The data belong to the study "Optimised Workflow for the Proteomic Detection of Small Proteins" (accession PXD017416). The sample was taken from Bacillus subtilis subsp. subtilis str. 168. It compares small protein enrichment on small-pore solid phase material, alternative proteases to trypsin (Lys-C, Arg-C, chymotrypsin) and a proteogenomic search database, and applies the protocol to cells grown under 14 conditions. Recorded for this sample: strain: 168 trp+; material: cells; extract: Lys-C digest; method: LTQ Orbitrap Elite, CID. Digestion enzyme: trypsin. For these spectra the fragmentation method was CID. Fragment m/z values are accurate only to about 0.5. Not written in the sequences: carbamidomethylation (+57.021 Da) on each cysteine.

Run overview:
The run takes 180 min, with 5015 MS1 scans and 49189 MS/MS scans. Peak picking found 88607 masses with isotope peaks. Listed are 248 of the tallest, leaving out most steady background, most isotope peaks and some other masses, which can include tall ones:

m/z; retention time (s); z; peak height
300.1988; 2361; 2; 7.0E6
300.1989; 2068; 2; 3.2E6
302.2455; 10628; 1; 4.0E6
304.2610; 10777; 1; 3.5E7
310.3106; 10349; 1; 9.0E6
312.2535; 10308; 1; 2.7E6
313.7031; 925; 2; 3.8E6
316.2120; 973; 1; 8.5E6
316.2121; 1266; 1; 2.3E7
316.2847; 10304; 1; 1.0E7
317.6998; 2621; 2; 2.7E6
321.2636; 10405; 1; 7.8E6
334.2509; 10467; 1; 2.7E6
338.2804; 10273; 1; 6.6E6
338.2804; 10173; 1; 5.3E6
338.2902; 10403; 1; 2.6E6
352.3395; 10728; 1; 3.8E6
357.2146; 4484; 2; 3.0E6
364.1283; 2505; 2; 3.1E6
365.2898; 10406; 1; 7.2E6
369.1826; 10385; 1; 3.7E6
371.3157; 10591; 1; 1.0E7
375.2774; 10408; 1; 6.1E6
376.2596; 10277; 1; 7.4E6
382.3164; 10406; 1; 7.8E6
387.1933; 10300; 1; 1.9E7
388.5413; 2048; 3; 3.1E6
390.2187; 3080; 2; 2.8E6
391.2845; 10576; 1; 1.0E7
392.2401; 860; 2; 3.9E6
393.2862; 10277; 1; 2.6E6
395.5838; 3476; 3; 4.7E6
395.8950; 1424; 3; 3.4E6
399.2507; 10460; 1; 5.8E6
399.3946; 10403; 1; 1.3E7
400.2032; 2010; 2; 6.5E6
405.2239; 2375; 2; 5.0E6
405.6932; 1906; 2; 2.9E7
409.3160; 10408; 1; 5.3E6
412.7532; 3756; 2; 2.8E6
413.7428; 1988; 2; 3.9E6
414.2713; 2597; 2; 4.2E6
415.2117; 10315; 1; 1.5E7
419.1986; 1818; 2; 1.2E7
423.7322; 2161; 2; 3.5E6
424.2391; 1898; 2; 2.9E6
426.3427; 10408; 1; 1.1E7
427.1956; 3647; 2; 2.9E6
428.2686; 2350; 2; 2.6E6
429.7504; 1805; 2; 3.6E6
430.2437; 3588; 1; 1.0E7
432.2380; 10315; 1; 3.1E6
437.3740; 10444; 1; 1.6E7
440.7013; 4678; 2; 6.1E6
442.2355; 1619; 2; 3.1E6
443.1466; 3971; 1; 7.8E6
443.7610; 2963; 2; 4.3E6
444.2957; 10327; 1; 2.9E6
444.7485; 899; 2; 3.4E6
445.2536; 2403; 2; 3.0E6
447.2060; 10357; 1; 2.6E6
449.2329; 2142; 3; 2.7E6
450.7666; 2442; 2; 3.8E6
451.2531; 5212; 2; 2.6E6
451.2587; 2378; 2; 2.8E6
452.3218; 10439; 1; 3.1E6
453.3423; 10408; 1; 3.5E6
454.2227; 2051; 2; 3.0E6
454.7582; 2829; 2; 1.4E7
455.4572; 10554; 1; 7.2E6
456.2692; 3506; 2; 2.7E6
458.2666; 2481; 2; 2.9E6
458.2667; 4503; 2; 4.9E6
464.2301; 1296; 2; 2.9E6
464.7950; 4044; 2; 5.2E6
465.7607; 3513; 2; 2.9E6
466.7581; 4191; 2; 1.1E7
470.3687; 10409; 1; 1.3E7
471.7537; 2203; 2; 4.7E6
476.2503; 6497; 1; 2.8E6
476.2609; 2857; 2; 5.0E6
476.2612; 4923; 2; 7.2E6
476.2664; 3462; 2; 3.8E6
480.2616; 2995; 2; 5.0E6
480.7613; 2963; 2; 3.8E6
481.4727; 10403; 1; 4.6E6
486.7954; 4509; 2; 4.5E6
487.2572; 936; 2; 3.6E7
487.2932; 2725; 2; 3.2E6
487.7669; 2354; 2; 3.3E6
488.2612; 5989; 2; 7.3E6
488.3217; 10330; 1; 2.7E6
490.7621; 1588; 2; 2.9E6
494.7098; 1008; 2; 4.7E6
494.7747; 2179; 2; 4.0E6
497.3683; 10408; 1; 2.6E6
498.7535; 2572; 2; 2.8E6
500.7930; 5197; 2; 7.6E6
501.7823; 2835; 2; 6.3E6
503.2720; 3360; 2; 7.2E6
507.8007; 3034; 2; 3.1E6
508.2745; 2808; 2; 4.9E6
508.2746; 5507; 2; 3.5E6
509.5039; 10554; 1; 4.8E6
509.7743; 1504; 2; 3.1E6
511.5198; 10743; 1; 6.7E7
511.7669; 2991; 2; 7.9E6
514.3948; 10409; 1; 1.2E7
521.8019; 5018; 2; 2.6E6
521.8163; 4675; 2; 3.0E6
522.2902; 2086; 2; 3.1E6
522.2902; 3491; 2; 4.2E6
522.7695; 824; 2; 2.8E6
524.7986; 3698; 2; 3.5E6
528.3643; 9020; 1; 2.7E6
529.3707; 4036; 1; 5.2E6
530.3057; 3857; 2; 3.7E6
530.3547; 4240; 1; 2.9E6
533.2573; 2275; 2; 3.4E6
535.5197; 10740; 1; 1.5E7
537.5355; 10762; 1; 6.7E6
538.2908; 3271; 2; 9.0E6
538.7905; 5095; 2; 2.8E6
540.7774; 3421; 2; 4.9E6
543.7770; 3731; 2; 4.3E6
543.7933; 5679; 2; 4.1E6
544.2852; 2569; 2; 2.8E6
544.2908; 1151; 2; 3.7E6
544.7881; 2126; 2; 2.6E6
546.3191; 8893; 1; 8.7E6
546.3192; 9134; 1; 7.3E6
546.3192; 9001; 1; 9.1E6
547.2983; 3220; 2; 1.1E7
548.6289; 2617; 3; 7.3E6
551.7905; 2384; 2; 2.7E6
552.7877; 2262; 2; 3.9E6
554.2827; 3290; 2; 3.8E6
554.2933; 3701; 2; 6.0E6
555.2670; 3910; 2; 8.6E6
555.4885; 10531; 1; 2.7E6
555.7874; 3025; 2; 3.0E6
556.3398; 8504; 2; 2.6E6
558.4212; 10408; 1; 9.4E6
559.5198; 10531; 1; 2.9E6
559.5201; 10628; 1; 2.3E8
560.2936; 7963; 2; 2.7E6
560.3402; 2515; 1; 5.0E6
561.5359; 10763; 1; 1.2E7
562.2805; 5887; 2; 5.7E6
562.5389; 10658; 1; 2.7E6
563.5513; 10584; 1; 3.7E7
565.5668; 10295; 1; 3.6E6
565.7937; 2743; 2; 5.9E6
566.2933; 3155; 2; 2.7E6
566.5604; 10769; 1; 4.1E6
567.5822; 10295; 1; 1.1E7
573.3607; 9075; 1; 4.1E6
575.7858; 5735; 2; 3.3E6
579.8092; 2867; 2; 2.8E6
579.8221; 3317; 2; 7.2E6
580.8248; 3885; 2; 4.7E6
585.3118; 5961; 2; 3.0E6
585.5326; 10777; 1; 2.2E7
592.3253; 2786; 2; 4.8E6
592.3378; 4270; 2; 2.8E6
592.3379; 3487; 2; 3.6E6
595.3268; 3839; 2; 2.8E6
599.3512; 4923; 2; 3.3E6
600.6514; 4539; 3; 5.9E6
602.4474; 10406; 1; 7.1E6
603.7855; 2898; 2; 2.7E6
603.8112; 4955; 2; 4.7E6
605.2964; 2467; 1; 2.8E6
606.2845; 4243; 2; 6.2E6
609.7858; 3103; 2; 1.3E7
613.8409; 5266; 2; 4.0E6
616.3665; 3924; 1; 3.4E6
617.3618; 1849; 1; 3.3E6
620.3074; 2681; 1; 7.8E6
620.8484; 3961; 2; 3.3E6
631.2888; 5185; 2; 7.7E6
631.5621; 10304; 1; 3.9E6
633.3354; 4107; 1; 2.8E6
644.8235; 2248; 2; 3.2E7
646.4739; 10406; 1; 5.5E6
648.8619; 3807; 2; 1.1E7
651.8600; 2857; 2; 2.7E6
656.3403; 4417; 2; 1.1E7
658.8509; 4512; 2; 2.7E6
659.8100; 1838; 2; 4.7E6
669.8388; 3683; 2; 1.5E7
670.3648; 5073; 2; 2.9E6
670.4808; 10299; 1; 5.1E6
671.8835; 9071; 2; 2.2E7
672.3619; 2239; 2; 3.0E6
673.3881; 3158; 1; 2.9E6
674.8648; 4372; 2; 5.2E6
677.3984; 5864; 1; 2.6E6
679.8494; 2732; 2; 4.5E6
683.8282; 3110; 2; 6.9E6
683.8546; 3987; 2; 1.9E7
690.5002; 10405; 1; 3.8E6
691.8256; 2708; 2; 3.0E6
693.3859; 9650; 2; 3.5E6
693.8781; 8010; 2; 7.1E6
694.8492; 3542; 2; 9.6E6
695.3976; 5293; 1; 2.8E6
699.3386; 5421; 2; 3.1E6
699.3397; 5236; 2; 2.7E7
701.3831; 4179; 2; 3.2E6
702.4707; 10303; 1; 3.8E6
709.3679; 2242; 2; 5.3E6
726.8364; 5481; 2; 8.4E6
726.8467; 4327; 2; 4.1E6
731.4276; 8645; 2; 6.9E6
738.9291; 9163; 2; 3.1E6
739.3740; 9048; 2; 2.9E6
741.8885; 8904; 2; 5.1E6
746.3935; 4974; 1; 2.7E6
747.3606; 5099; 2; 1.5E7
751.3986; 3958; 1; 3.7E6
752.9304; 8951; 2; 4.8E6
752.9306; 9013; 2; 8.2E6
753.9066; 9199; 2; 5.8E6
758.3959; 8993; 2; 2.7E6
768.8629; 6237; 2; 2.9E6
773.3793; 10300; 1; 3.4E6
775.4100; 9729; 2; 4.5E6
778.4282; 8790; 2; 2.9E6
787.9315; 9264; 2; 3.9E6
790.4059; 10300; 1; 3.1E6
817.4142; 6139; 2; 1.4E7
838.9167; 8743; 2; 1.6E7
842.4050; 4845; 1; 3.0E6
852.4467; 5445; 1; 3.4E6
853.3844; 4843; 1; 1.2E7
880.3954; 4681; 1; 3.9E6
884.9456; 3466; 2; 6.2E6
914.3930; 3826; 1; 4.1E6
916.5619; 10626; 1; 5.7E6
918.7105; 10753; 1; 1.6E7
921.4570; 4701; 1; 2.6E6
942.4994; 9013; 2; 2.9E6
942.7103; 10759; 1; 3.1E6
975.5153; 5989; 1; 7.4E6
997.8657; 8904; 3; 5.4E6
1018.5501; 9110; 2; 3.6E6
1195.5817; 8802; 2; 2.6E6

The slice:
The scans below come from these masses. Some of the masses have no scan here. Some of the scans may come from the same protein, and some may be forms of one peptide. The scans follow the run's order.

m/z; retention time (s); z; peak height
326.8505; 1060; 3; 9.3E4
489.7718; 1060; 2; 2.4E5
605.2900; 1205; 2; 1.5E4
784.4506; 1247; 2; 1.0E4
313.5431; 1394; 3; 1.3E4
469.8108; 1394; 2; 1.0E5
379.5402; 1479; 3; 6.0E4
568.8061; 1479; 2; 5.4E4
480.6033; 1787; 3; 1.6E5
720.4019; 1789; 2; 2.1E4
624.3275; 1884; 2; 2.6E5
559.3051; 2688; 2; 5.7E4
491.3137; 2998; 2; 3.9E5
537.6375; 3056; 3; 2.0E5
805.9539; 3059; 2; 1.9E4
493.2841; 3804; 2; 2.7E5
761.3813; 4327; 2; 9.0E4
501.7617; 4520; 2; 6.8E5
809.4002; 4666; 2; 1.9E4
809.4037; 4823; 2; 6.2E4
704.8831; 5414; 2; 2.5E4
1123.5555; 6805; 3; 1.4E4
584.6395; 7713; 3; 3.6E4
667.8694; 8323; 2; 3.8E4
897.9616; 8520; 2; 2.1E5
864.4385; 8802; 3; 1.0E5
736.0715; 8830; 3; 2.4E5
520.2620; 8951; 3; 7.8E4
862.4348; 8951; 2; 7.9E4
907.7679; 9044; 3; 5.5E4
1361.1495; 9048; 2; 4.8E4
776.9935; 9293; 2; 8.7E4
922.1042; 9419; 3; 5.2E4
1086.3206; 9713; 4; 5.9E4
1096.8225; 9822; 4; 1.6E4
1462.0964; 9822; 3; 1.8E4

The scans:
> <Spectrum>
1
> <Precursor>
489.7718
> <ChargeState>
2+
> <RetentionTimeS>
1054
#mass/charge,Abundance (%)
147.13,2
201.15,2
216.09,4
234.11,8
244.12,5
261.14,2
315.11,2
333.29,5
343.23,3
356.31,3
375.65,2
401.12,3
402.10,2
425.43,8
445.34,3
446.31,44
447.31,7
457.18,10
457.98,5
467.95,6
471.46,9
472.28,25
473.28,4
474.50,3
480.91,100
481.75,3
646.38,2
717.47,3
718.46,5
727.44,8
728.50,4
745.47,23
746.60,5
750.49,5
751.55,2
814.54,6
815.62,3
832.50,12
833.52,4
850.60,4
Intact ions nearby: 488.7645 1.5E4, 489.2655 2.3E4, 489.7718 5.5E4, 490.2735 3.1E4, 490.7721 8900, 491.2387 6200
Ranking:
* EVNRFVSK	90%
Annotated peaks: p-H2O++ at 480.91, b(6)+ at 745.47, b(7)+ at 832.50, y(2)+ at 234.11, b(6)-H2O+ at 727.44, y(7)++ at 425.43, b(7)-H2O+ at 814.54, b(6)+ isotope at 746.60, y(6)+ at 750.49, y(3)+ at 333.29, b(7)+ isotope at 833.52, b(7)-H2O+ isotope at 815.62, b(3)+ at 343.23, a(6)+ at 717.47, a(2)+ at 201.15, b(5)+ at 646.38, y(1)+ at 147.13, y(6)+ isotope at 751.55

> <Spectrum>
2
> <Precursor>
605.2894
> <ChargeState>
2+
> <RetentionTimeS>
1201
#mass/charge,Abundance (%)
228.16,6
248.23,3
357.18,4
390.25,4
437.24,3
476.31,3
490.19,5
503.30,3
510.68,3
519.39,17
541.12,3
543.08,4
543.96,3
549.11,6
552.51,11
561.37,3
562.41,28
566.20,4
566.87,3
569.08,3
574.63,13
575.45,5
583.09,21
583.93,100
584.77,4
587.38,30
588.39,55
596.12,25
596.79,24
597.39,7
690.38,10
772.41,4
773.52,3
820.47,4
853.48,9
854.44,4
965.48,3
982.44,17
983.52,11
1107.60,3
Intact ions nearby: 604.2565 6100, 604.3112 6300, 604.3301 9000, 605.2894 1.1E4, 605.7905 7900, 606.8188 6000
Ranking:
* INEYK[Carbamyl]EQDK	85%
Annotated peaks: p-H2O++ at 596.12, y(4)+ at 519.39, y(7)+ at 982.44, y(7)+ isotope at 983.52, y(5)+ at 690.38, y(6)+ at 853.48, b(2)+ at 228.16, b(3)+ at 357.18, b(6)+ at 820.47, y(3)+ at 390.25, y(6)+ isotope at 854.44, y(7)-NH3+ at 965.48, b(4)-NH3+ at 503.30

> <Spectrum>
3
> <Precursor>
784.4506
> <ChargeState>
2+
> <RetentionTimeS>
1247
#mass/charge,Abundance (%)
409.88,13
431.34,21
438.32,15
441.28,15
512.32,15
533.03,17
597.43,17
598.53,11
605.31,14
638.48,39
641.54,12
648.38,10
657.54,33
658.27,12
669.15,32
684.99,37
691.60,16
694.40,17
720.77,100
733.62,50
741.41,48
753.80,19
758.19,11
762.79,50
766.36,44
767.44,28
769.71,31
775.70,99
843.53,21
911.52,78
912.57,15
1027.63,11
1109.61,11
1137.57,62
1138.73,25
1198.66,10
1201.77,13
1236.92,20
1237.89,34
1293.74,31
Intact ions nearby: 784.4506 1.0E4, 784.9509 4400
Ranking:
* LTRGLGAGANPEVGKK	90%
Annotated peaks: p-H2O++ at 775.70, b(10)+ at 911.52, b(12)+ at 1137.57, y(6)+ at 657.54, b(14)+ at 1293.74, b(12)+ isotope at 1138.73, y(4)+ at 431.34, b(13)+ at 1236.92, b(10)+ isotope at 912.57, a(7)+ at 641.54, a(12)+ at 1109.61, y(11)+ at 1027.63

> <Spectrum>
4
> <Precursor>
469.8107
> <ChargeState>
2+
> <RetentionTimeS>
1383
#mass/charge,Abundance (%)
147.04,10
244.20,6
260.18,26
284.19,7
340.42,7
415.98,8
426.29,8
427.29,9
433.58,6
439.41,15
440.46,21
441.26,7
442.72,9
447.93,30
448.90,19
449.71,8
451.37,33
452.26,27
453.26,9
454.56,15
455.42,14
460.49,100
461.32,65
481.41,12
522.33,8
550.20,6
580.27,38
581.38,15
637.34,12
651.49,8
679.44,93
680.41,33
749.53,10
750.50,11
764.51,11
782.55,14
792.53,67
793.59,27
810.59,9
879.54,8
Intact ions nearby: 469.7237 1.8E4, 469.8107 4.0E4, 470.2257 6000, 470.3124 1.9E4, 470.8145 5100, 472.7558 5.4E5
Ranking:
* RPVQVVLK	95%
Annotated peaks: p-H2O++ at 460.49, b(6)+ at 679.44, b(7)+ at 792.53, b(5)+ at 580.27, b(6)+ isotope at 680.41, b(7)+ isotope at 793.59, y(2)+ at 260.18, b(5)+ isotope at 581.38, y(7)+ at 782.55, b(4)+ at 481.41, a(7)+ or y(7)-H2O+ at 764.51, y(1)+ at 147.04, b(6)++ at 340.42

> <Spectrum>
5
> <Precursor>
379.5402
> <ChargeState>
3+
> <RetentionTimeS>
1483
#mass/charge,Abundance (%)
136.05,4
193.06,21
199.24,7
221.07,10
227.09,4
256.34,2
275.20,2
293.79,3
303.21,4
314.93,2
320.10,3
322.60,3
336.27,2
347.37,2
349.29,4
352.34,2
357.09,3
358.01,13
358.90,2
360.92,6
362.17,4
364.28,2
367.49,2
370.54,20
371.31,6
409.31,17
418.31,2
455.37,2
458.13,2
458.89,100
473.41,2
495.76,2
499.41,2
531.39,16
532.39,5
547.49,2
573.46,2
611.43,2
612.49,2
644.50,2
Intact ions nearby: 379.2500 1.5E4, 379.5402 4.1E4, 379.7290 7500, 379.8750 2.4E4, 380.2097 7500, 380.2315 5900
Ranking:
* GYVNRADLTK	99%
Annotated peaks: y(8)++ at 458.89, a(2)+ at 193.06, y(7)++ at 409.31, y(9)-H2O++ at 531.39, b(2)+ at 221.07, immonium Y at 136.05, b(3)+ at 320.10

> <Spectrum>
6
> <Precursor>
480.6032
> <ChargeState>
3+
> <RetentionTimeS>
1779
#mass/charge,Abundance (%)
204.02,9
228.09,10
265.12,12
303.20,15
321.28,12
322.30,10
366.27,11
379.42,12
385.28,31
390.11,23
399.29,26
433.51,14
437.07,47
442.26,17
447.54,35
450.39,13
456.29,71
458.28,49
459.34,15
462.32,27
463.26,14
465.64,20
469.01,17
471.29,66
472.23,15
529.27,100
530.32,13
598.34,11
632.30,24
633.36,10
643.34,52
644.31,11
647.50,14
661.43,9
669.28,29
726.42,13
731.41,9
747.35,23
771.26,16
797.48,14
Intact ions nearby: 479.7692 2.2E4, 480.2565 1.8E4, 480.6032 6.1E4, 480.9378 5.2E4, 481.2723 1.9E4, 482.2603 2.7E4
Ranking:
* LTRGLGAGANPEVGK	99%
Annotated peaks: y(5)+ at 529.27, b(10)++ at 456.29, y(6)+ at 643.34, b(9)++ at 399.29, y(8)+ at 771.26, y(3)+ at 303.20, b(14)++ at 647.50, b(9)+ at 797.48, b(8)+ at 726.42, y(5)+ isotope at 530.32, y(10)++ at 450.39, y(5)++ at 265.12, b(6)+ at 598.34, y(6)+ isotope at 644.31, y(2)+ at 204.02

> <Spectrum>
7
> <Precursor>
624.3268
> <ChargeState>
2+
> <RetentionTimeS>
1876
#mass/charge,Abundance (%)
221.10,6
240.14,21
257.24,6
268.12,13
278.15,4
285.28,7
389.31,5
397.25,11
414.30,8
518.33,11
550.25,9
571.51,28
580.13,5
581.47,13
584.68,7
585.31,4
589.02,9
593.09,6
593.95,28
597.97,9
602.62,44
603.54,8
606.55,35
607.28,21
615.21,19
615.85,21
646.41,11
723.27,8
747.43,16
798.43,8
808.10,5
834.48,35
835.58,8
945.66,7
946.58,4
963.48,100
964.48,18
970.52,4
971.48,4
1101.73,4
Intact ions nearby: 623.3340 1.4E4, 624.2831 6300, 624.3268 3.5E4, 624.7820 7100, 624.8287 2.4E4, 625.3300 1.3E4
Ranking:
* [Carbamyl]-KIESTQELEK	45%
* K[Carbamyl]IESTQELEK	40%
Positional isomers that this scan does not fully resolve.
Annotated peaks, assuming the first: y(8)+ at 963.48, y(7)+ at 834.48, p-H2O++ at 615.21, y(8)+ isotope at 964.48, y(6)+ at 747.43, b(2)-NH3+ at 268.12, y(4)+ at 518.33, b(3)-NH3+ at 397.25, y(5)+ at 646.41, b(3)+ at 414.30, y(7)+ isotope at 835.58, b(2)+ at 285.28, a(2)+ at 257.24, y(3)+ at 389.31, b(9)+ at 1101.73, b(5)-NH3+ at 585.31

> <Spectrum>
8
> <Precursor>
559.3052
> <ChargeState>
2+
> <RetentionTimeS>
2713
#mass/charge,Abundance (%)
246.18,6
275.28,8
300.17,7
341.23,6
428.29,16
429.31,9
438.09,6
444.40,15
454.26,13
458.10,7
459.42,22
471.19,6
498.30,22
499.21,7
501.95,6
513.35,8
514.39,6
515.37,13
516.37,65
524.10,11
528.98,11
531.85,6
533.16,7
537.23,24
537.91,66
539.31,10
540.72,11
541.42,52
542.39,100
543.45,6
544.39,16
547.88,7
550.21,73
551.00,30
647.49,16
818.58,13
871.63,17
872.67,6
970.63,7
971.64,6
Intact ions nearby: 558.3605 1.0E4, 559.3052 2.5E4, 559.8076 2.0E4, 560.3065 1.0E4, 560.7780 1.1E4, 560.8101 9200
Ranking:
* AEVK[Carbamyl]MQIGAK	90%
Annotated peaks: p-H2O++ at 550.21, y(5)+ at 516.37, y(8)++ at 459.42, y(6)+ at 647.49, y(7)+ at 818.58, b(4)-NH3+ at 454.26, y(9)++ at 524.10, y(3)+ at 275.28, b(3)+ at 300.17, b(4)+ at 471.19

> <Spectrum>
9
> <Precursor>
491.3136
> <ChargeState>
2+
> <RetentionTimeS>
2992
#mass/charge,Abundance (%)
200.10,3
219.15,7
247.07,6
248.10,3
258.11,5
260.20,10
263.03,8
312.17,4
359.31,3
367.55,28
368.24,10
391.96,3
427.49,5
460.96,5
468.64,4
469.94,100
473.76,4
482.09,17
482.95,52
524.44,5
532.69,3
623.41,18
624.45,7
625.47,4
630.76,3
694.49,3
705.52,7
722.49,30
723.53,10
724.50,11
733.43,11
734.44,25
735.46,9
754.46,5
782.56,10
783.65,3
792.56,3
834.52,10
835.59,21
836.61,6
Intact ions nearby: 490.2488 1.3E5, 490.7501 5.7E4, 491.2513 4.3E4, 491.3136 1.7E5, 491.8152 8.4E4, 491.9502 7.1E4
Against scan 4, the neutral mass is about 43.01 Da heavier. Shared peaks include scan 4's y(2)+ and y(7)+. Moved by the same mass: that scan's b(4)+ to 524.44, b(5)+ to 623.41, b(6)+ to 722.49, b(7)+ to 835.59.
Ranking:
* [Carbamyl]-RPVQVVLK	80%
Annotated peaks: b(6)+ at 722.49, b(7)+ at 835.59, b(5)+ at 623.41, y(2)+ at 260.20, y(7)+ at 782.56, a(3)+ at 368.24, b(6)+ isotope at 723.53, b(6)-NH3+ at 705.52, b(5)+ isotope at 624.45, b(7)+ isotope at 836.61, b(4)+ at 524.44, y(7)++ at 391.96, a(6)+ at 694.49, y(3)+ at 359.31, b(1)+ at 200.10, y(7)+ isotope at 783.65

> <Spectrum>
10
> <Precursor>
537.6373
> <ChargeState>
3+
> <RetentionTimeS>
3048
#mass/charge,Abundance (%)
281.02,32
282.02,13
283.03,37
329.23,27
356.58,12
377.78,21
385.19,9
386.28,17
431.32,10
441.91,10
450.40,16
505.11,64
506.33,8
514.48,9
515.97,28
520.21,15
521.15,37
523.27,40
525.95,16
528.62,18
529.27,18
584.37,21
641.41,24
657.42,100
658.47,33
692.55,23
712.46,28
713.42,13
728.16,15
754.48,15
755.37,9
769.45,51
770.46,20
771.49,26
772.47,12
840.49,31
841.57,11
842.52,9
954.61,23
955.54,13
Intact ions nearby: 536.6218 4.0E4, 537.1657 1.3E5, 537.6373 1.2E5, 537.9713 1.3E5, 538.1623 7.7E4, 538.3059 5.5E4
Compared with scan 3, this peptide measures about 43.00 Da heavier. Recurring here: that scan's y(4)+ and y(6)+. Moved by the same mass: that scan's b(10)+ to 954.61.
Ranking:
* [Carbamyl]-LTRGLGAGANPEVGKK	85%
Annotated peaks: y(6)+ at 657.42, b(8)+ at 769.45, y(6)+ isotope at 658.47, b(9)+ at 840.49, b(7)+ at 712.46, y(6)++ at 329.23, y(7)+ at 771.49, b(6)+ at 641.41, b(10)+ at 954.61, b(5)+ at 584.37, b(8)+ isotope at 770.46, a(3)+ or y(7)++ at 386.28, y(9)++ at 450.40, y(15)++ at 728.16, y(7)-NH3+ at 754.48, b(7)+ isotope at 713.42, b(10)+ isotope at 955.54, y(7)+ isotope at 772.47, b(9)+ isotope at 841.57, y(4)+ at 431.32, y(11)++ at 514.48, y(7)-NH3+ isotope at 755.37, b(8)++ at 385.19

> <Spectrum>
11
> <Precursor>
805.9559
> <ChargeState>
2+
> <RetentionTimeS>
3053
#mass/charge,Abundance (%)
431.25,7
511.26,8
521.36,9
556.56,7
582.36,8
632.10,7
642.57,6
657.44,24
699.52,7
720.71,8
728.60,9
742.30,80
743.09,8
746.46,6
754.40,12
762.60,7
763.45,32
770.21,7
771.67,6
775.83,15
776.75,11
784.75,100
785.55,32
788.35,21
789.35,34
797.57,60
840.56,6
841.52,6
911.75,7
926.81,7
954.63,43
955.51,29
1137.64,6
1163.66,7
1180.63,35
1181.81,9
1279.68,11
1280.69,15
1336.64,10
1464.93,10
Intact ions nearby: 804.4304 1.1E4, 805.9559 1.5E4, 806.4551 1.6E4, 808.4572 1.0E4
Ranking:
* [Carbamyl]-LTRGLGAGANPEVGKK	35%
Annotated peaks: b(10)+ at 954.63, b(12)+ at 1180.63, b(10)+ isotope at 955.51, y(6)+ at 657.44, y(7)-NH3+ at 754.40, b(13)+ at 1279.68, b(15)+ at 1464.93, b(14)+ at 1336.64, b(12)+ isotope at 1181.81, b(12)-NH3+ at 1163.66, y(4)+ at 431.25, a(5)+ at 556.56, b(9)+ at 840.56, y(7)+ at 771.67

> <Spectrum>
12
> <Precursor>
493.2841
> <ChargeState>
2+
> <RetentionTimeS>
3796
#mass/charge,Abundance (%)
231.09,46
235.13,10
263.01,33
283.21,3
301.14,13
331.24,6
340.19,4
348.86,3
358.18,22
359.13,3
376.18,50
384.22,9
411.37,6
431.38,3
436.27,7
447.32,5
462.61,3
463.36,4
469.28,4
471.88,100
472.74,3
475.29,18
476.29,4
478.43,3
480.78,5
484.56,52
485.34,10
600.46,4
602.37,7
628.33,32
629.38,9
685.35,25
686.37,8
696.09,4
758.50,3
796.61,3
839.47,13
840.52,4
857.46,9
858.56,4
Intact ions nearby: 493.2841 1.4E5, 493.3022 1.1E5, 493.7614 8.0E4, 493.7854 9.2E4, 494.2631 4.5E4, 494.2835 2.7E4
Ranking:
* [Carbamyl]-ALRIMGPGK	85%
Annotated peaks: p-H2O++ at 484.56, b(5)+ at 628.33, b(6)+ at 685.35, y(4)+ at 358.18, b(8)+ at 839.47, y(3)+ at 301.14, b(3)+ at 384.22, b(5)+ isotope at 629.38, b(6)+ isotope at 686.37, y(8)++ at 436.27, y(6)+ at 602.37, b(8)+ isotope at 840.52, a(4)+ at 469.28, y(4)-H2O+ at 340.19, y(7)+ at 758.50, y(3)-H2O+ at 283.21, y(4)+ isotope at 359.13

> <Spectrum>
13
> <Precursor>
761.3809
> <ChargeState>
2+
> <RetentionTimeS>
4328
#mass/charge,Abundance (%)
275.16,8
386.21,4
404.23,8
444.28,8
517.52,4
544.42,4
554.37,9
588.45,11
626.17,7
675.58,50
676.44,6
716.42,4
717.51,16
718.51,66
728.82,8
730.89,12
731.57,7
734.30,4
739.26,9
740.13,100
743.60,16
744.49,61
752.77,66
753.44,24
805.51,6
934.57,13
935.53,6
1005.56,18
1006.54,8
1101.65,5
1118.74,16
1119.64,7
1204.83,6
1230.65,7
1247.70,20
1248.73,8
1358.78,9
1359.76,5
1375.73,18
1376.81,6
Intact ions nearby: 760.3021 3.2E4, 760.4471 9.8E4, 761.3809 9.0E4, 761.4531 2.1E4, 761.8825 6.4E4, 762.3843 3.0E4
Ranking:
* [Carbamyl]-EVFTREEAIEGAK	85%
Annotated peaks: p-H2O++ at 752.77, y(12)++ at 675.58, b(10)+ at 1247.70, b(8)+ at 1005.56, b(12)+ at 1375.73, b(9)+ at 1118.74, y(7)+ at 717.51, b(7)+ at 934.57, y(6)+ at 588.45, b(12)-NH3+ at 1358.78, y(4)+ at 404.23, b(8)+ isotope at 1006.54, y(3)+ at 275.16, b(10)+ isotope at 1248.73, y(11)++ at 626.17, b(9)+ isotope at 1119.64, b(10)-NH3+ at 1230.65, b(12)+ isotope at 1376.81, b(6)+ at 805.51, b(7)+ isotope at 935.53, b(5)+ at 676.44, b(12)-NH3+ isotope at 1359.76, b(9)-NH3+ at 1101.65, y(5)+ at 517.52, y(4)-H2O+ at 386.21

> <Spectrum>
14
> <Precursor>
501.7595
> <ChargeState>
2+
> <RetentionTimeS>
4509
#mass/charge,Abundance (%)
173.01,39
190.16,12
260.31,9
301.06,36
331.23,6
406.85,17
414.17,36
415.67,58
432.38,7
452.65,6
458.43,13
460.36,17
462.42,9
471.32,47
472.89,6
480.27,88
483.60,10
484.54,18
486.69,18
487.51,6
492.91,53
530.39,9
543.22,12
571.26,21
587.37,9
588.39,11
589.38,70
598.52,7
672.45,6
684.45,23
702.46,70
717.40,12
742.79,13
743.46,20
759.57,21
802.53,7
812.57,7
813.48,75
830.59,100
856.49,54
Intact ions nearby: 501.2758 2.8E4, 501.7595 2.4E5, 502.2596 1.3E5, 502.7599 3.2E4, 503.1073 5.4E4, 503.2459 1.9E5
Ranking:
* [Carbamyl]-EQIEEALK	90%
Annotated peaks: y(7)+ at 830.59, y(5)+ at 589.38, y(6)+ at 702.46, y(7)++ at 415.67, b(7)+ at 856.49, p-H2O++ at 492.91, b(1)+ at 173.01, b(3)+ at 414.17, b(2)+ at 301.06, y(6)-H2O+ at 684.45, b(6)+ at 743.46, y(4)+ at 460.36, y(7)-H2O++ at 406.85, b(4)+ at 543.22, y(2)+ at 260.31, y(7)-H2O+ at 812.57, y(3)+ at 331.23, b(5)+ at 672.45

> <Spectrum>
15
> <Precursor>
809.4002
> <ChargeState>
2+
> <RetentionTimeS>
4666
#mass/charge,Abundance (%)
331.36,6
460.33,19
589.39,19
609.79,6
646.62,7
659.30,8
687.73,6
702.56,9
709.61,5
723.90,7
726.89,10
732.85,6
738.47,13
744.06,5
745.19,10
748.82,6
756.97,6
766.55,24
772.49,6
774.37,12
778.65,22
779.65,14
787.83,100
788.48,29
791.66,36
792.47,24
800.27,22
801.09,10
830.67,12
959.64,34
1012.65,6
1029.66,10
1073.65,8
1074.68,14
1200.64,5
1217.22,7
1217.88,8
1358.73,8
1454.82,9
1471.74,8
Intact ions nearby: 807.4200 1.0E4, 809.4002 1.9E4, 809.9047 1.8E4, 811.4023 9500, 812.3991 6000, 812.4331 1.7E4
Relative to scan 14, this peptide measures about 615.28 Da heavier. Shared peaks include scan 14's y(3)+, y(5)+, y(6)+ and y(7)+. Shifted by that mass: that scan's b(1)+ to 788.48 (b(7)+ here), b(3)+ to 1029.66 (b(9)+ here), b(6)+ to 1358.73 (b(12)+ here), b(7)+ to 1471.74 (b(13)+ here).
Ranking:
* AAEESK[Carbamyl]EQIEEALK	90%
Annotated peaks: y(8)+ at 959.64, b(7)+ at 788.48, p-H2O++ at 800.27, y(4)+ or a(5)+ at 460.33, y(5)+ at 589.39, y(12)++ at 738.47, y(13)++ at 774.37, y(7)+ at 830.67, b(9)+ at 1029.66, y(6)+ at 702.56, b(13)-NH3+ at 1454.82, b(6)+ at 659.30, y(10)+ at 1217.88, b(12)+ at 1358.73, b(13)+ at 1471.74, b(9)-NH3+ at 1012.65, y(3)+ at 331.36, y(10)++ at 609.79, y(10)-NH3+ at 1200.64

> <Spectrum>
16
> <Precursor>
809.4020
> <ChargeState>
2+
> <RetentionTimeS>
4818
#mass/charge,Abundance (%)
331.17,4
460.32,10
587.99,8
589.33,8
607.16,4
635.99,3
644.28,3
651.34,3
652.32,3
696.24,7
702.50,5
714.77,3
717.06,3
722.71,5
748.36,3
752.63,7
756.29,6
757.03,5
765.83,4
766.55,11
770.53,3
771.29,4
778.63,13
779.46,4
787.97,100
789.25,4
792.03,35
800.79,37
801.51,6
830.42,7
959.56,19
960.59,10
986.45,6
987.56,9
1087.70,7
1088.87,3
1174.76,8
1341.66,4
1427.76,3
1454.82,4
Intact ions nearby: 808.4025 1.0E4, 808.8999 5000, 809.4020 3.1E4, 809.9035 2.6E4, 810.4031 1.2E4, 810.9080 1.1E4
Same precursor as scan 15, but 3 min later. A modification may sit on another residue here, which would move the fragments between the two sites. Shared peaks include scan 15's y(3)+, y(5)+, y(6)+, y(7)+ and y(8)+.
Ranking:
* [Carbamyl]-AAEESKEQIEEALK	90%
Annotated peaks: p-H2O++ at 800.79, y(8)+ at 959.56, y(8)+ isotope at 960.59, y(4)+ at 460.32, y(10)++ at 587.99, y(5)+ at 589.33, y(10)+ at 1174.76, y(13)++ at 752.63, y(9)+ at 1087.70, y(7)+ at 830.42, y(6)+ at 702.50, b(12)-NH3+ at 1341.66, b(13)-NH3+ at 1454.82, y(3)+ at 331.17, b(7)-NH3+ at 771.29, y(11)++ at 652.32, y(12)++ at 717.06, y(9)+ isotope at 1088.87, b(7)-H2O+ at 770.53

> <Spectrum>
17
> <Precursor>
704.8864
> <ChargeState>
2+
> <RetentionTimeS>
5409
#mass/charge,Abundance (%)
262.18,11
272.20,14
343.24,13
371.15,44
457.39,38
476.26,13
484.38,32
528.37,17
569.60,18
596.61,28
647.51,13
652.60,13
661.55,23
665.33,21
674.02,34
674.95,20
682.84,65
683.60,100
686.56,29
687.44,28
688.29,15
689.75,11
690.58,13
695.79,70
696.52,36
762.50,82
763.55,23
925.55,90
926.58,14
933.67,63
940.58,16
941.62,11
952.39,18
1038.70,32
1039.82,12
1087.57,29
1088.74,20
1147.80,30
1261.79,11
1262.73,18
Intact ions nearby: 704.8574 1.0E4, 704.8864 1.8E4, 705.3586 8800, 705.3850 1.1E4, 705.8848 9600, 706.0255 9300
Ranking:
* [Carbamyl]-IDVIYPHAPVNK	75%
Annotated peaks: y(8)+ at 925.55, y(7)+ at 762.50, p-H2O++ at 695.79, b(3)+ at 371.15, y(4)+ at 457.39, y(9)+ at 1038.70, b(4)+ at 484.38, y(7)+ isotope at 763.55, y(6)+ at 665.33, y(10)++ at 569.60, b(8)+ at 952.39, b(11)+ at 1262.73, y(5)+ at 528.37, y(8)+ isotope at 926.58, b(2)+ at 272.20, a(3)+ or y(3)-NH3+ at 343.24, b(5)+ at 647.51, y(9)+ isotope at 1039.82

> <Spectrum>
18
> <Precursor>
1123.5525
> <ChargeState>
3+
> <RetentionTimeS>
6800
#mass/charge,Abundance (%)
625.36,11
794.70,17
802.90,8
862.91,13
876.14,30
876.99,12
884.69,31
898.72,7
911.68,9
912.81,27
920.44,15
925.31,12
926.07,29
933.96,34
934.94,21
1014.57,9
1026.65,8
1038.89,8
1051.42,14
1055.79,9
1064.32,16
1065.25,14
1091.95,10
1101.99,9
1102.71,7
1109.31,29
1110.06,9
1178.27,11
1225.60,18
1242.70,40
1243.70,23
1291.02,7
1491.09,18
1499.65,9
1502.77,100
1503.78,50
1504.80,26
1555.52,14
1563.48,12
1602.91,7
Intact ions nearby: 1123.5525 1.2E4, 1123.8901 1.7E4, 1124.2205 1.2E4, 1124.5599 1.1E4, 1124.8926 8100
Ranking:
* [Carbamyl]-RLQEQSLQSEPHQYVPLYDIQSQADQPK	35%
Annotated peaks: y(13)+ at 1502.77, y(13)+ isotope at 1503.78, b(10)+ at 1242.70, b(15)++ or y(24)+++ at 933.96, b(14)++ at 884.69, b(10)+ isotope at 1243.70, b(10)-NH3+ or b(20)-H2O++ at 1225.60, y(18)++ at 1064.32, b(26)++ at 1563.48, b(19)++ at 1178.27, b(25)++ at 1499.65, y(9)+ at 1014.57, b(8)+ at 1026.65, b(17)++ at 1038.89, b(13)++ at 802.90, b(27)-H2O++ at 1602.91, b(7)+ at 898.72

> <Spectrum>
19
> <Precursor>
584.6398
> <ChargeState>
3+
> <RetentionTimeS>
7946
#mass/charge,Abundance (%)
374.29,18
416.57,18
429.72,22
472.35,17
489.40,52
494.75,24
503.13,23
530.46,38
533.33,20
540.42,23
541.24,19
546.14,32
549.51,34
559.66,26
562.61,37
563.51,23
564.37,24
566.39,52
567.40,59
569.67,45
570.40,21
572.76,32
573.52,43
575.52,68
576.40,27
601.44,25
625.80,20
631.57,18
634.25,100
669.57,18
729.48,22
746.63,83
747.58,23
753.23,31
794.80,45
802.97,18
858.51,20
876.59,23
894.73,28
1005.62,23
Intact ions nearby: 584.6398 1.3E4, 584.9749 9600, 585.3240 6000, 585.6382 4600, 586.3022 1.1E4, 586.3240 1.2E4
Ranking:
* TKEEIEQFLTDSLAK	90%
Annotated peaks: y(6)+ at 634.25, y(8)+ at 894.73, b(5)+ at 601.44, b(8)+ at 1005.62, b(7)++ at 429.72, b(7)+ at 858.51, y(5)+ at 533.33, y(7)++ at 374.29

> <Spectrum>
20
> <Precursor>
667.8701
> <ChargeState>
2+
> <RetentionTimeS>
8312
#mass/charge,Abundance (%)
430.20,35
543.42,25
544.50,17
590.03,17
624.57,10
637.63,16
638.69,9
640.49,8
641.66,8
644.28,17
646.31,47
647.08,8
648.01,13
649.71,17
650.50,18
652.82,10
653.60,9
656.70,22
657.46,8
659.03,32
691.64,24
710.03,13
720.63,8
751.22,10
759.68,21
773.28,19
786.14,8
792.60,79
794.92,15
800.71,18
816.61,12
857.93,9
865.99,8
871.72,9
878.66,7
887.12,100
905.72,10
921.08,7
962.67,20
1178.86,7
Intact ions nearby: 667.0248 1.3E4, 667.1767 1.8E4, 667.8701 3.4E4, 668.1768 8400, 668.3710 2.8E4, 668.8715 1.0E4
Ranking:
* [Carbamyl]-LSEGITFNGLLK	85%
Annotated peaks: y(7)+ at 792.60, b(4)+ or y(4)+ at 430.20, p-H2O++ at 659.03, b(5)+ at 543.42, y(6)+ at 691.64, y(9)+ or b(9)+ at 962.67, b(6)+ at 644.28, y(11)++ at 590.03, y(8)+ or b(8)+ at 905.72, y(11)+ at 1178.86

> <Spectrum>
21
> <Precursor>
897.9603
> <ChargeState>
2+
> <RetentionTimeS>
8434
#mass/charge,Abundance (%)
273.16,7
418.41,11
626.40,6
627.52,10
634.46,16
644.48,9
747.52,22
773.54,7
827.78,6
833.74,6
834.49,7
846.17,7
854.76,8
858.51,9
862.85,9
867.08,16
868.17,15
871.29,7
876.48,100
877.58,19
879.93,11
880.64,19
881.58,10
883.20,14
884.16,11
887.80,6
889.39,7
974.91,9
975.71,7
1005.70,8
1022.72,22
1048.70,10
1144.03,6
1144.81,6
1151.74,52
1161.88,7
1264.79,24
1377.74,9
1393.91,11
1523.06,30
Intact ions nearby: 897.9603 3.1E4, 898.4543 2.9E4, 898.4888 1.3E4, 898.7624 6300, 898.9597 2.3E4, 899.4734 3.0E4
Relative to scan 19, the neutral mass is about 43.01 Da heavier. The peaks in common include that scan's y(6)+. Shifted by that mass: scan 19's b(5)+ to 644.48, b(8)+ to 1048.70.
Ranking:
* TK[Carbamyl]EEIEQFLTDSLAK	65%
* [Carbamyl]-TKEEIEQFLTDSLAK	25%
Positional isomers that this scan does not fully resolve.
Annotated peaks, assuming the first: y(10)+ at 1151.74, y(13)+ at 1523.06, y(11)+ at 1264.79, y(9)+ at 1022.72, y(7)+ at 747.52, y(6)+ at 634.46, y(4)+ at 418.41, y(12)+ at 1393.91, b(8)+ at 1048.70, b(5)-NH3+ at 627.52, b(5)+ at 644.48, b(11)+ at 1377.74, y(9)-NH3+ at 1005.70, b(9)+ at 1161.88, b(2)+ at 273.16, b(6)+ at 773.54, b(9)-NH3+ at 1144.81, b(5)-H2O+ at 626.40

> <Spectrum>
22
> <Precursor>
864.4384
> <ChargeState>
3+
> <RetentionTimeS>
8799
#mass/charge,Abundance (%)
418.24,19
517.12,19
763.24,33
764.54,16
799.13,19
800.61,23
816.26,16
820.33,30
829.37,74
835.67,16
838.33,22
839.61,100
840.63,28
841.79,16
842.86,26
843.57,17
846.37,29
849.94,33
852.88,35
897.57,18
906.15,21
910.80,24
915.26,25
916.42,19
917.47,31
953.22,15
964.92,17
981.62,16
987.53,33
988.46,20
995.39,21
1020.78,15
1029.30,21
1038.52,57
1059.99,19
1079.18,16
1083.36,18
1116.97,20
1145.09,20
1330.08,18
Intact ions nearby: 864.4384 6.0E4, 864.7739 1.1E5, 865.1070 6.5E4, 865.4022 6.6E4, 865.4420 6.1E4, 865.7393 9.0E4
Ranking:
* [Carbamyl]-GADMVFVTAGMGGGTGTGAAPVIAQIAK	35%
Annotated peaks: y(8)+ at 839.61, y(19)++ at 829.37, y(11)+ or y(23)++ at 1038.52, b(7)+ at 763.24, b(9)-H2O+ at 917.47, b(8)-H2O+ at 846.37, y(8)+ isotope at 840.63, y(21)++ at 915.26, y(9)+ at 910.80, y(18)++ at 800.61, y(21)-H2O++ at 906.15, b(5)+ at 517.12, b(4)+ at 418.24, y(22)++ at 964.92, y(10)+ at 981.62

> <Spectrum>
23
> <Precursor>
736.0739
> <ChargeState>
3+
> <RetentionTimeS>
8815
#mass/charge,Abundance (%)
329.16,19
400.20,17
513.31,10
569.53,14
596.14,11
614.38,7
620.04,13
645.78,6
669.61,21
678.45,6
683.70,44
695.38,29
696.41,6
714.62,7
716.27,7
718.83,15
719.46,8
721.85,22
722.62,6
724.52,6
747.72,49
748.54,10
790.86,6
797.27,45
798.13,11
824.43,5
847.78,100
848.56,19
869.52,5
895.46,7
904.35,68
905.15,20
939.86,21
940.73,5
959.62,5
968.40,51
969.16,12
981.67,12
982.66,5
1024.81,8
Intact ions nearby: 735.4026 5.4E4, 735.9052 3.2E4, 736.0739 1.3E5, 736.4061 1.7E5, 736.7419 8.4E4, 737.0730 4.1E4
Ranking:
* [Carbamyl]-DLGALTVGVVTRPFTFEGRK	90%
Annotated peaks: y(15)++ at 847.78, y(16)++ at 904.35, y(18)++ at 968.40, y(13)++ at 747.72, y(14)++ at 797.27, y(19)+++ at 683.70, b(7)-H2O+ at 695.38, y(11)++ at 669.61, y(17)++ at 939.86, b(3)+ at 329.16, b(4)+ at 400.20, y(12)++ at 718.83, y(9)++ at 569.53, y(10)++ at 620.04, y(8)+ at 981.67, b(5)+ at 513.31, y(19)++ at 1024.81, b(6)+ at 614.38, b(7)-H2O+ isotope at 696.41, y(18)+++ at 645.78, b(9)+ at 869.52, y(8)+ isotope at 982.66

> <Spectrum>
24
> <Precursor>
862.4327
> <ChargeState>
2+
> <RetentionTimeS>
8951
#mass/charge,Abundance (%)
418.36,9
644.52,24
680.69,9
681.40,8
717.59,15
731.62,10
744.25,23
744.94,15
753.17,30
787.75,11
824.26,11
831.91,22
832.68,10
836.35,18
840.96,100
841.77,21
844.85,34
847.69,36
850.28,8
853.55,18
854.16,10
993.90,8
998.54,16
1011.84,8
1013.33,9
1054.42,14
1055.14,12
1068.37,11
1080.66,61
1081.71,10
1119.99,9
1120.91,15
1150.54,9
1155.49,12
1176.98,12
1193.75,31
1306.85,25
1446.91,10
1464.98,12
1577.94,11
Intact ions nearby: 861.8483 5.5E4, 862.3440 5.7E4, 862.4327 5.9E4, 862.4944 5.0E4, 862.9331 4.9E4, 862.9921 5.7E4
Ranking: unknown

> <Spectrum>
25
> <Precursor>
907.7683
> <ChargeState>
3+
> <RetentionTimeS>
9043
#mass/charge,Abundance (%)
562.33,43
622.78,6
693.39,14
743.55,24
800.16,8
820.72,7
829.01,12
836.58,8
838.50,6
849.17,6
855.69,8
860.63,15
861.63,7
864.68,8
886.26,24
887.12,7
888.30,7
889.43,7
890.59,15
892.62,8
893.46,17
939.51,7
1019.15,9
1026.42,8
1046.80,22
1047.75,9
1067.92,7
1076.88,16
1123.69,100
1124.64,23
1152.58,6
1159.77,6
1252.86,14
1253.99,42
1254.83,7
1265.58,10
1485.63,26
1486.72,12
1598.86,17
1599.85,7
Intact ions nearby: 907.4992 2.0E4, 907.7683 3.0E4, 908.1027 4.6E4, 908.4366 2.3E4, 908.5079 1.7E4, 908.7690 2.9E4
Ranking:
* FIDTCAEWEIYGIPSFVVFNEGK	90%
Annotated peaks: y(10)+ at 1123.69, y(10)++ at 562.33, b(12)+ at 1485.63, b(12)++ at 743.55, y(10)+ isotope at 1124.64, b(13)+ at 1598.86, y(6)+ at 693.39, b(12)+ isotope at 1486.72, b(10)+ at 1265.58, y(9)+ at 1026.42, b(13)++ at 800.16, b(13)+ isotope at 1599.85, y(8)+ at 939.51, b(9)+ at 1152.58

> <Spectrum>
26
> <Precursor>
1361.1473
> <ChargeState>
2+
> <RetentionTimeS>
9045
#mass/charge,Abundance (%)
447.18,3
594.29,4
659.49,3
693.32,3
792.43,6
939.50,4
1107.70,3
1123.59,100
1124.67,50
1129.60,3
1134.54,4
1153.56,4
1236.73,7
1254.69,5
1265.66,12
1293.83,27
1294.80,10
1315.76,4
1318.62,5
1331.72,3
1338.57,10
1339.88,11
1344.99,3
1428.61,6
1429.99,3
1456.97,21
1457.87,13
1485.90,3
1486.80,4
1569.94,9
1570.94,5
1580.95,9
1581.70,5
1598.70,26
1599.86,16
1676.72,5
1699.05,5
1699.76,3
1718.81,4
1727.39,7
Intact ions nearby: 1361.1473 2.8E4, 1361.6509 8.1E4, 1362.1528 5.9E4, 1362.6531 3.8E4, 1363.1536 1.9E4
Same neutral mass as scan 25, at another charge and at about the same time. Recurring here: that scan's b(10)+, b(12)+, b(13)+, y(6)+, y(8)+ and y(10)+.
Ranking:
* FIDTCAEWEIYGIPSFVVFNEGK	99%
Annotated peaks: y(10)+ at 1123.59, y(10)+ isotope at 1124.67, y(12)+ at 1293.83, b(13)+ at 1598.70, y(13)+ at 1456.97, b(13)+ isotope at 1599.86, y(13)+ isotope at 1457.87, b(10)+ at 1265.66, y(12)+ isotope at 1294.80, y(14)+ at 1569.94, b(13)-H2O+ at 1580.95, y(11)+ at 1236.73, y(7)+ at 792.43, b(11)+ at 1428.61, y(14)+ isotope at 1570.94, y(15)+ at 1699.05, y(8)+ at 939.50, y(5)+ at 594.29, b(9)-H2O+ at 1134.54, b(12)+ at 1485.90, y(4)+ at 447.18, y(6)+ at 693.32

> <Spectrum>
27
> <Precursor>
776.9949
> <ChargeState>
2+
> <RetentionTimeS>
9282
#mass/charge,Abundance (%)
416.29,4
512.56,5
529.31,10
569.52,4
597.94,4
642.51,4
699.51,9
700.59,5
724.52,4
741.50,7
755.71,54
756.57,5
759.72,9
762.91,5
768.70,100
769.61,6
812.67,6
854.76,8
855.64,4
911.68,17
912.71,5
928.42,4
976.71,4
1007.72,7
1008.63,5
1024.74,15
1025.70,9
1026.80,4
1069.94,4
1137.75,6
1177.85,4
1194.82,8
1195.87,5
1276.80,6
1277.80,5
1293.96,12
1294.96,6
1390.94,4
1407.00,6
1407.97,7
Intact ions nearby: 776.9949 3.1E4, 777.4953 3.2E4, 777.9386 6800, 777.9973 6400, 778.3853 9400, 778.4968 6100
Ranking:
* [Carbamyl]-RSLELVIGILGVLK	75%
Annotated peaks: y(9)+ at 911.68, b(9)+ or y(10)+ at 1024.74, b(12)+ at 1293.96, b(4)+ at 529.31, y(7)+ at 699.51, b(11)+ at 1194.82, b(6)+ at 741.50, y(8)+ at 812.67, b(12)+ isotope at 1294.96, b(12)-NH3+ at 1276.80, b(13)+ at 1407.00, b(10)+ at 1137.75, y(7)+ isotope at 700.59, y(9)+ isotope at 912.71, b(11)+ isotope at 1195.87, b(12)-NH3+ isotope at 1277.80, y(4)+ at 416.29, b(11)-NH3+ at 1177.85, b(6)-NH3+ at 724.52

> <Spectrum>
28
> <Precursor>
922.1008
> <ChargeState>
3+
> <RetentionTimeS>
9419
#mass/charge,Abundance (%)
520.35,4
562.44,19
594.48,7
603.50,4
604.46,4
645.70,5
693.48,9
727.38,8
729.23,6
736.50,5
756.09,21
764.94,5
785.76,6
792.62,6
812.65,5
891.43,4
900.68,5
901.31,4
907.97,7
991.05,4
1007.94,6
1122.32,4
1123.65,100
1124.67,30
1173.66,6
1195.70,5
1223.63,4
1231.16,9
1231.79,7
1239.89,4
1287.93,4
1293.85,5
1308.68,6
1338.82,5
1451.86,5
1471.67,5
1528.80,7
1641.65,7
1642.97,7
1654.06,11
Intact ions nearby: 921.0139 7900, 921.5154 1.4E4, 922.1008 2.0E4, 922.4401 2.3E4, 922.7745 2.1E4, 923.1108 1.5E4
Relative to scan 25, the neutral mass is about 43.00 Da heavier. Recurring here: scan 25's y(6)+, y(10)+ and y(10)++. Shifted by that mass, divided by the ion's charge: scan 25's b(9)+ to 1195.70, b(10)+ to 1308.68, b(12)+ to 1528.80, b(12)++ to 764.94.
Ranking:
* [Carbamyl]-FIDTCAEWEIYGIPSFVVFNEGK	80%
Annotated peaks: y(10)+ at 1123.65, y(10)+ isotope at 1124.67, b(12)-H2O++ at 756.09, y(10)++ at 562.44, y(6)+ at 693.48, y(21)++ at 1231.16, b(11)-H2O++ at 727.38, b(12)+ at 1528.80, y(5)+ at 594.48, y(20)++ at 1173.66, y(13)++ at 729.23, y(17)++ at 1007.94, y(14)++ at 785.76, b(10)+ at 1308.68, y(7)+ at 792.62, b(9)+ at 1195.70, b(11)+ at 1471.67, y(12)+ at 1293.85, b(13)-H2O++ at 812.65, b(12)++ at 764.94, b(11)++ at 736.50, y(22)++ at 1287.93, b(4)+ at 520.35

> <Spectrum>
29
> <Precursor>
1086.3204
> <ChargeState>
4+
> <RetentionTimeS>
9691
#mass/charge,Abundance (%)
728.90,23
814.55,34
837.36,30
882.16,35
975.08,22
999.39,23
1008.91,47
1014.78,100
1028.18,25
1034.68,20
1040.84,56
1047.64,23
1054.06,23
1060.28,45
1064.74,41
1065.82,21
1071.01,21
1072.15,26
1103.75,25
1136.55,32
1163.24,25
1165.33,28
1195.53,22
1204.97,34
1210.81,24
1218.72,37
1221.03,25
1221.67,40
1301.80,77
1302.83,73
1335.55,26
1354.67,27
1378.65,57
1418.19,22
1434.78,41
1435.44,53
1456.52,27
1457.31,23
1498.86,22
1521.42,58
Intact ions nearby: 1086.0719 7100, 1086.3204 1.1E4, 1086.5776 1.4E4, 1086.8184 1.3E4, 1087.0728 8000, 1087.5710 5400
Ranking:
* NTPMLEAFREADNVLRQGVQGISDLIATPGLINLDFADVK selected as M+1	55%
* NTPMLEAFREADN[Deamidated]VLRQGVQGISDLIATPGLINLDFADVK	10%
Either deamidation, or the instrument picked a heavier isotope.
Annotated peaks, assuming the first: y(12)+ at 1301.80, y(12)+ isotope at 1302.83, b(25)++ at 1378.65, b(26)++ at 1434.78, y(11)+ at 1204.97, b(22)+++ at 814.55, b(22)++ at 1221.03, y(9)+ at 1034.68

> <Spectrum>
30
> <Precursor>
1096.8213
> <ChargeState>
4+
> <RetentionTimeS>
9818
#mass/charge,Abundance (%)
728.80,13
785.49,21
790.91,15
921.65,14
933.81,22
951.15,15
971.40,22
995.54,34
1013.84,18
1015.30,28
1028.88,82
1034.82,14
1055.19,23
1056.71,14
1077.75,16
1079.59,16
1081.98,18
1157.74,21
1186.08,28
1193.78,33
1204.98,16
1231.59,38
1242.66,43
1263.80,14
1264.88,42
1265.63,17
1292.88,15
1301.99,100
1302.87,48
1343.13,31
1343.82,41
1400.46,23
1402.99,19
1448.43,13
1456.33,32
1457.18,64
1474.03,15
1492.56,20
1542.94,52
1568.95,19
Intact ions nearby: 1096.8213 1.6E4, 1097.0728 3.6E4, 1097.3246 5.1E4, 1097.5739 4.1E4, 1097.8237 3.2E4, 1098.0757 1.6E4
Ranking: unassigned

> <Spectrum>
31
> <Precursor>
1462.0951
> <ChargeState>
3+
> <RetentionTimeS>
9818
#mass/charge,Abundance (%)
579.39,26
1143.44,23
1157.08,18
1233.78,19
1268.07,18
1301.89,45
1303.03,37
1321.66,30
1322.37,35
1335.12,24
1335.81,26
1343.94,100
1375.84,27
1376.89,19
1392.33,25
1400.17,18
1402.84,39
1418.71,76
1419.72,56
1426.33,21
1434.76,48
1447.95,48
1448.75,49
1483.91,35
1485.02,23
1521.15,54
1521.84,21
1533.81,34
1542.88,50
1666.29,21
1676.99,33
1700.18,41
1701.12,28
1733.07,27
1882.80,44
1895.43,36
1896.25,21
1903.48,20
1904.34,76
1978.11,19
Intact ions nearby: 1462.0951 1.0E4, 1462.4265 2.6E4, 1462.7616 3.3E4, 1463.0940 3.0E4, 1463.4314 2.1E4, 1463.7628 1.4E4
Ranking:
* [Carbamyl]-NTPMLEAFREADNVLRQGVQGISDLIATPGLINLDFADVK	30%
Annotated peaks: b(12)+ at 1418.71, b(12)+ isotope at 1419.72, y(12)+ at 1301.89, y(16)+ at 1700.18, y(13)+ at 1402.84, y(12)+ isotope at 1303.03, y(28)++ at 1483.91, y(16)+ isotope at 1701.12, y(5)+ at 579.39, b(35)++ at 1903.48, b(25)++ at 1400.17, b(20)++ at 1157.08

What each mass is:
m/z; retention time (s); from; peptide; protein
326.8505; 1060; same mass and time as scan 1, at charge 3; EVNRFVSK; ytpP
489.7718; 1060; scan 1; EVNRFVSK; ytpP
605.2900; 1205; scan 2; INEYK[Carbamyl]EQDK; srfAC
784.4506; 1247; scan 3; LTRGLGAGANPEVGKK; ftsZ
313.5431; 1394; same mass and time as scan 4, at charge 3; RPVQVVLK; srfAC
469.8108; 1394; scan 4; RPVQVVLK; srfAC
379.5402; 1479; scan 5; GYVNRADLTK; srfAC
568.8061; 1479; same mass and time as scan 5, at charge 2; GYVNRADLTK; srfAC
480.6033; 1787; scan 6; LTRGLGAGANPEVGK; ftsZ
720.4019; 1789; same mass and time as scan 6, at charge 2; LTRGLGAGANPEVGK; ftsZ
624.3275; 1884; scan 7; [Carbamyl]-KIESTQELEK (site uncertain); ytpP
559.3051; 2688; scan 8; AEVK[Carbamyl]MQIGAK; ftsZ
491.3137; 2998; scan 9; [Carbamyl]-RPVQVVLK (uncertain); srfAC, if the peptide is right
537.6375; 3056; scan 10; [Carbamyl]-LTRGLGAGANPEVGKK; ftsZ
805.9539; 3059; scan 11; [Carbamyl]-LTRGLGAGANPEVGKK (only a guess); ftsZ, if the peptide is right
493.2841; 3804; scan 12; [Carbamyl]-ALRIMGPGK; srfAC
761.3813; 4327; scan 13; [Carbamyl]-EVFTREEAIEGAK; ydcI
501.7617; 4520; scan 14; [Carbamyl]-EQIEEALK; ftsZ
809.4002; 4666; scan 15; AAEESK[Carbamyl]EQIEEALK; ftsZ
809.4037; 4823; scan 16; [Carbamyl]-AAEESKEQIEEALK; ftsZ
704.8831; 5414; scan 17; [Carbamyl]-IDVIYPHAPVNK (uncertain); ydcI, if the peptide is right
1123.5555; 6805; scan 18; [Carbamyl]-RLQEQSLQSEPHQYVPLYDIQSQADQPK (only a guess); srfAC, if the peptide is right
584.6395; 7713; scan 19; TKEEIEQFLTDSLAK; ytpP
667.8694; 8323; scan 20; [Carbamyl]-LSEGITFNGLLK; srfAC
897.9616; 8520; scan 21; TK[Carbamyl]EEIEQFLTDSLAK (site uncertain); ytpP
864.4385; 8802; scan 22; [Carbamyl]-GADMVFVTAGMGGGTGTGAAPVIAQIAK (only a guess); ftsZ, if the peptide is right
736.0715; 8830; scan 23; [Carbamyl]-DLGALTVGVVTRPFTFEGRK; ftsZ
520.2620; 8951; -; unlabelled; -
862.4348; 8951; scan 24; unlabelled; -
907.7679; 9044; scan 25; FIDTCAEWEIYGIPSFVVFNEGK; ytpP
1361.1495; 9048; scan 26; FIDTCAEWEIYGIPSFVVFNEGK; ytpP
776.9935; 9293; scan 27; [Carbamyl]-RSLELVIGILGVLK (uncertain); srfAC, if the peptide is right
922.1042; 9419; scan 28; [Carbamyl]-FIDTCAEWEIYGIPSFVVFNEGK (uncertain); ytpP, if the peptide is right
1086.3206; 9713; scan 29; NTPMLEAFREADNVLRQGVQGISDLIATPGLINLDFADVK selected as M+1 (uncertain); ftsZ, if the peptide is right
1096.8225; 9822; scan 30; unlabelled; -
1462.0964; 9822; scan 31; [Carbamyl]-NTPMLEAFREADNVLRQGVQGISDLIATPGLINLDFADVK (only a guess); ftsZ, if the peptide is right

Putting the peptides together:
- Scans 1, 7, 19, 21, 25 and 26: 4 peptides of Thioredoxin-like protein YtpP (ytpP, O34357). These scans cover residues 3-12, 58-88 and 92-106 of its 107 residues. Scan 28 may belong here too.
- Scans 2, 4, 5, 12 and 20: 5 peptides of Surfactin synthase subunit 3 (srfAC, Q08787). These scans cover residues 77-84, 107-115, 308-319, 740-748 and 816-825 of its 1275 residues. Scans 9, 18 and 27 may belong here too.
- Scans 3, 6, 8, 10, 14, 15, 16 and 23: 6 peptides of Cell division protein FtsZ (ftsZ, P17865). These scans cover residues 55-94 and 123-142 of its 382 residues. Scans 11, 22, 29 and 31 may belong here too.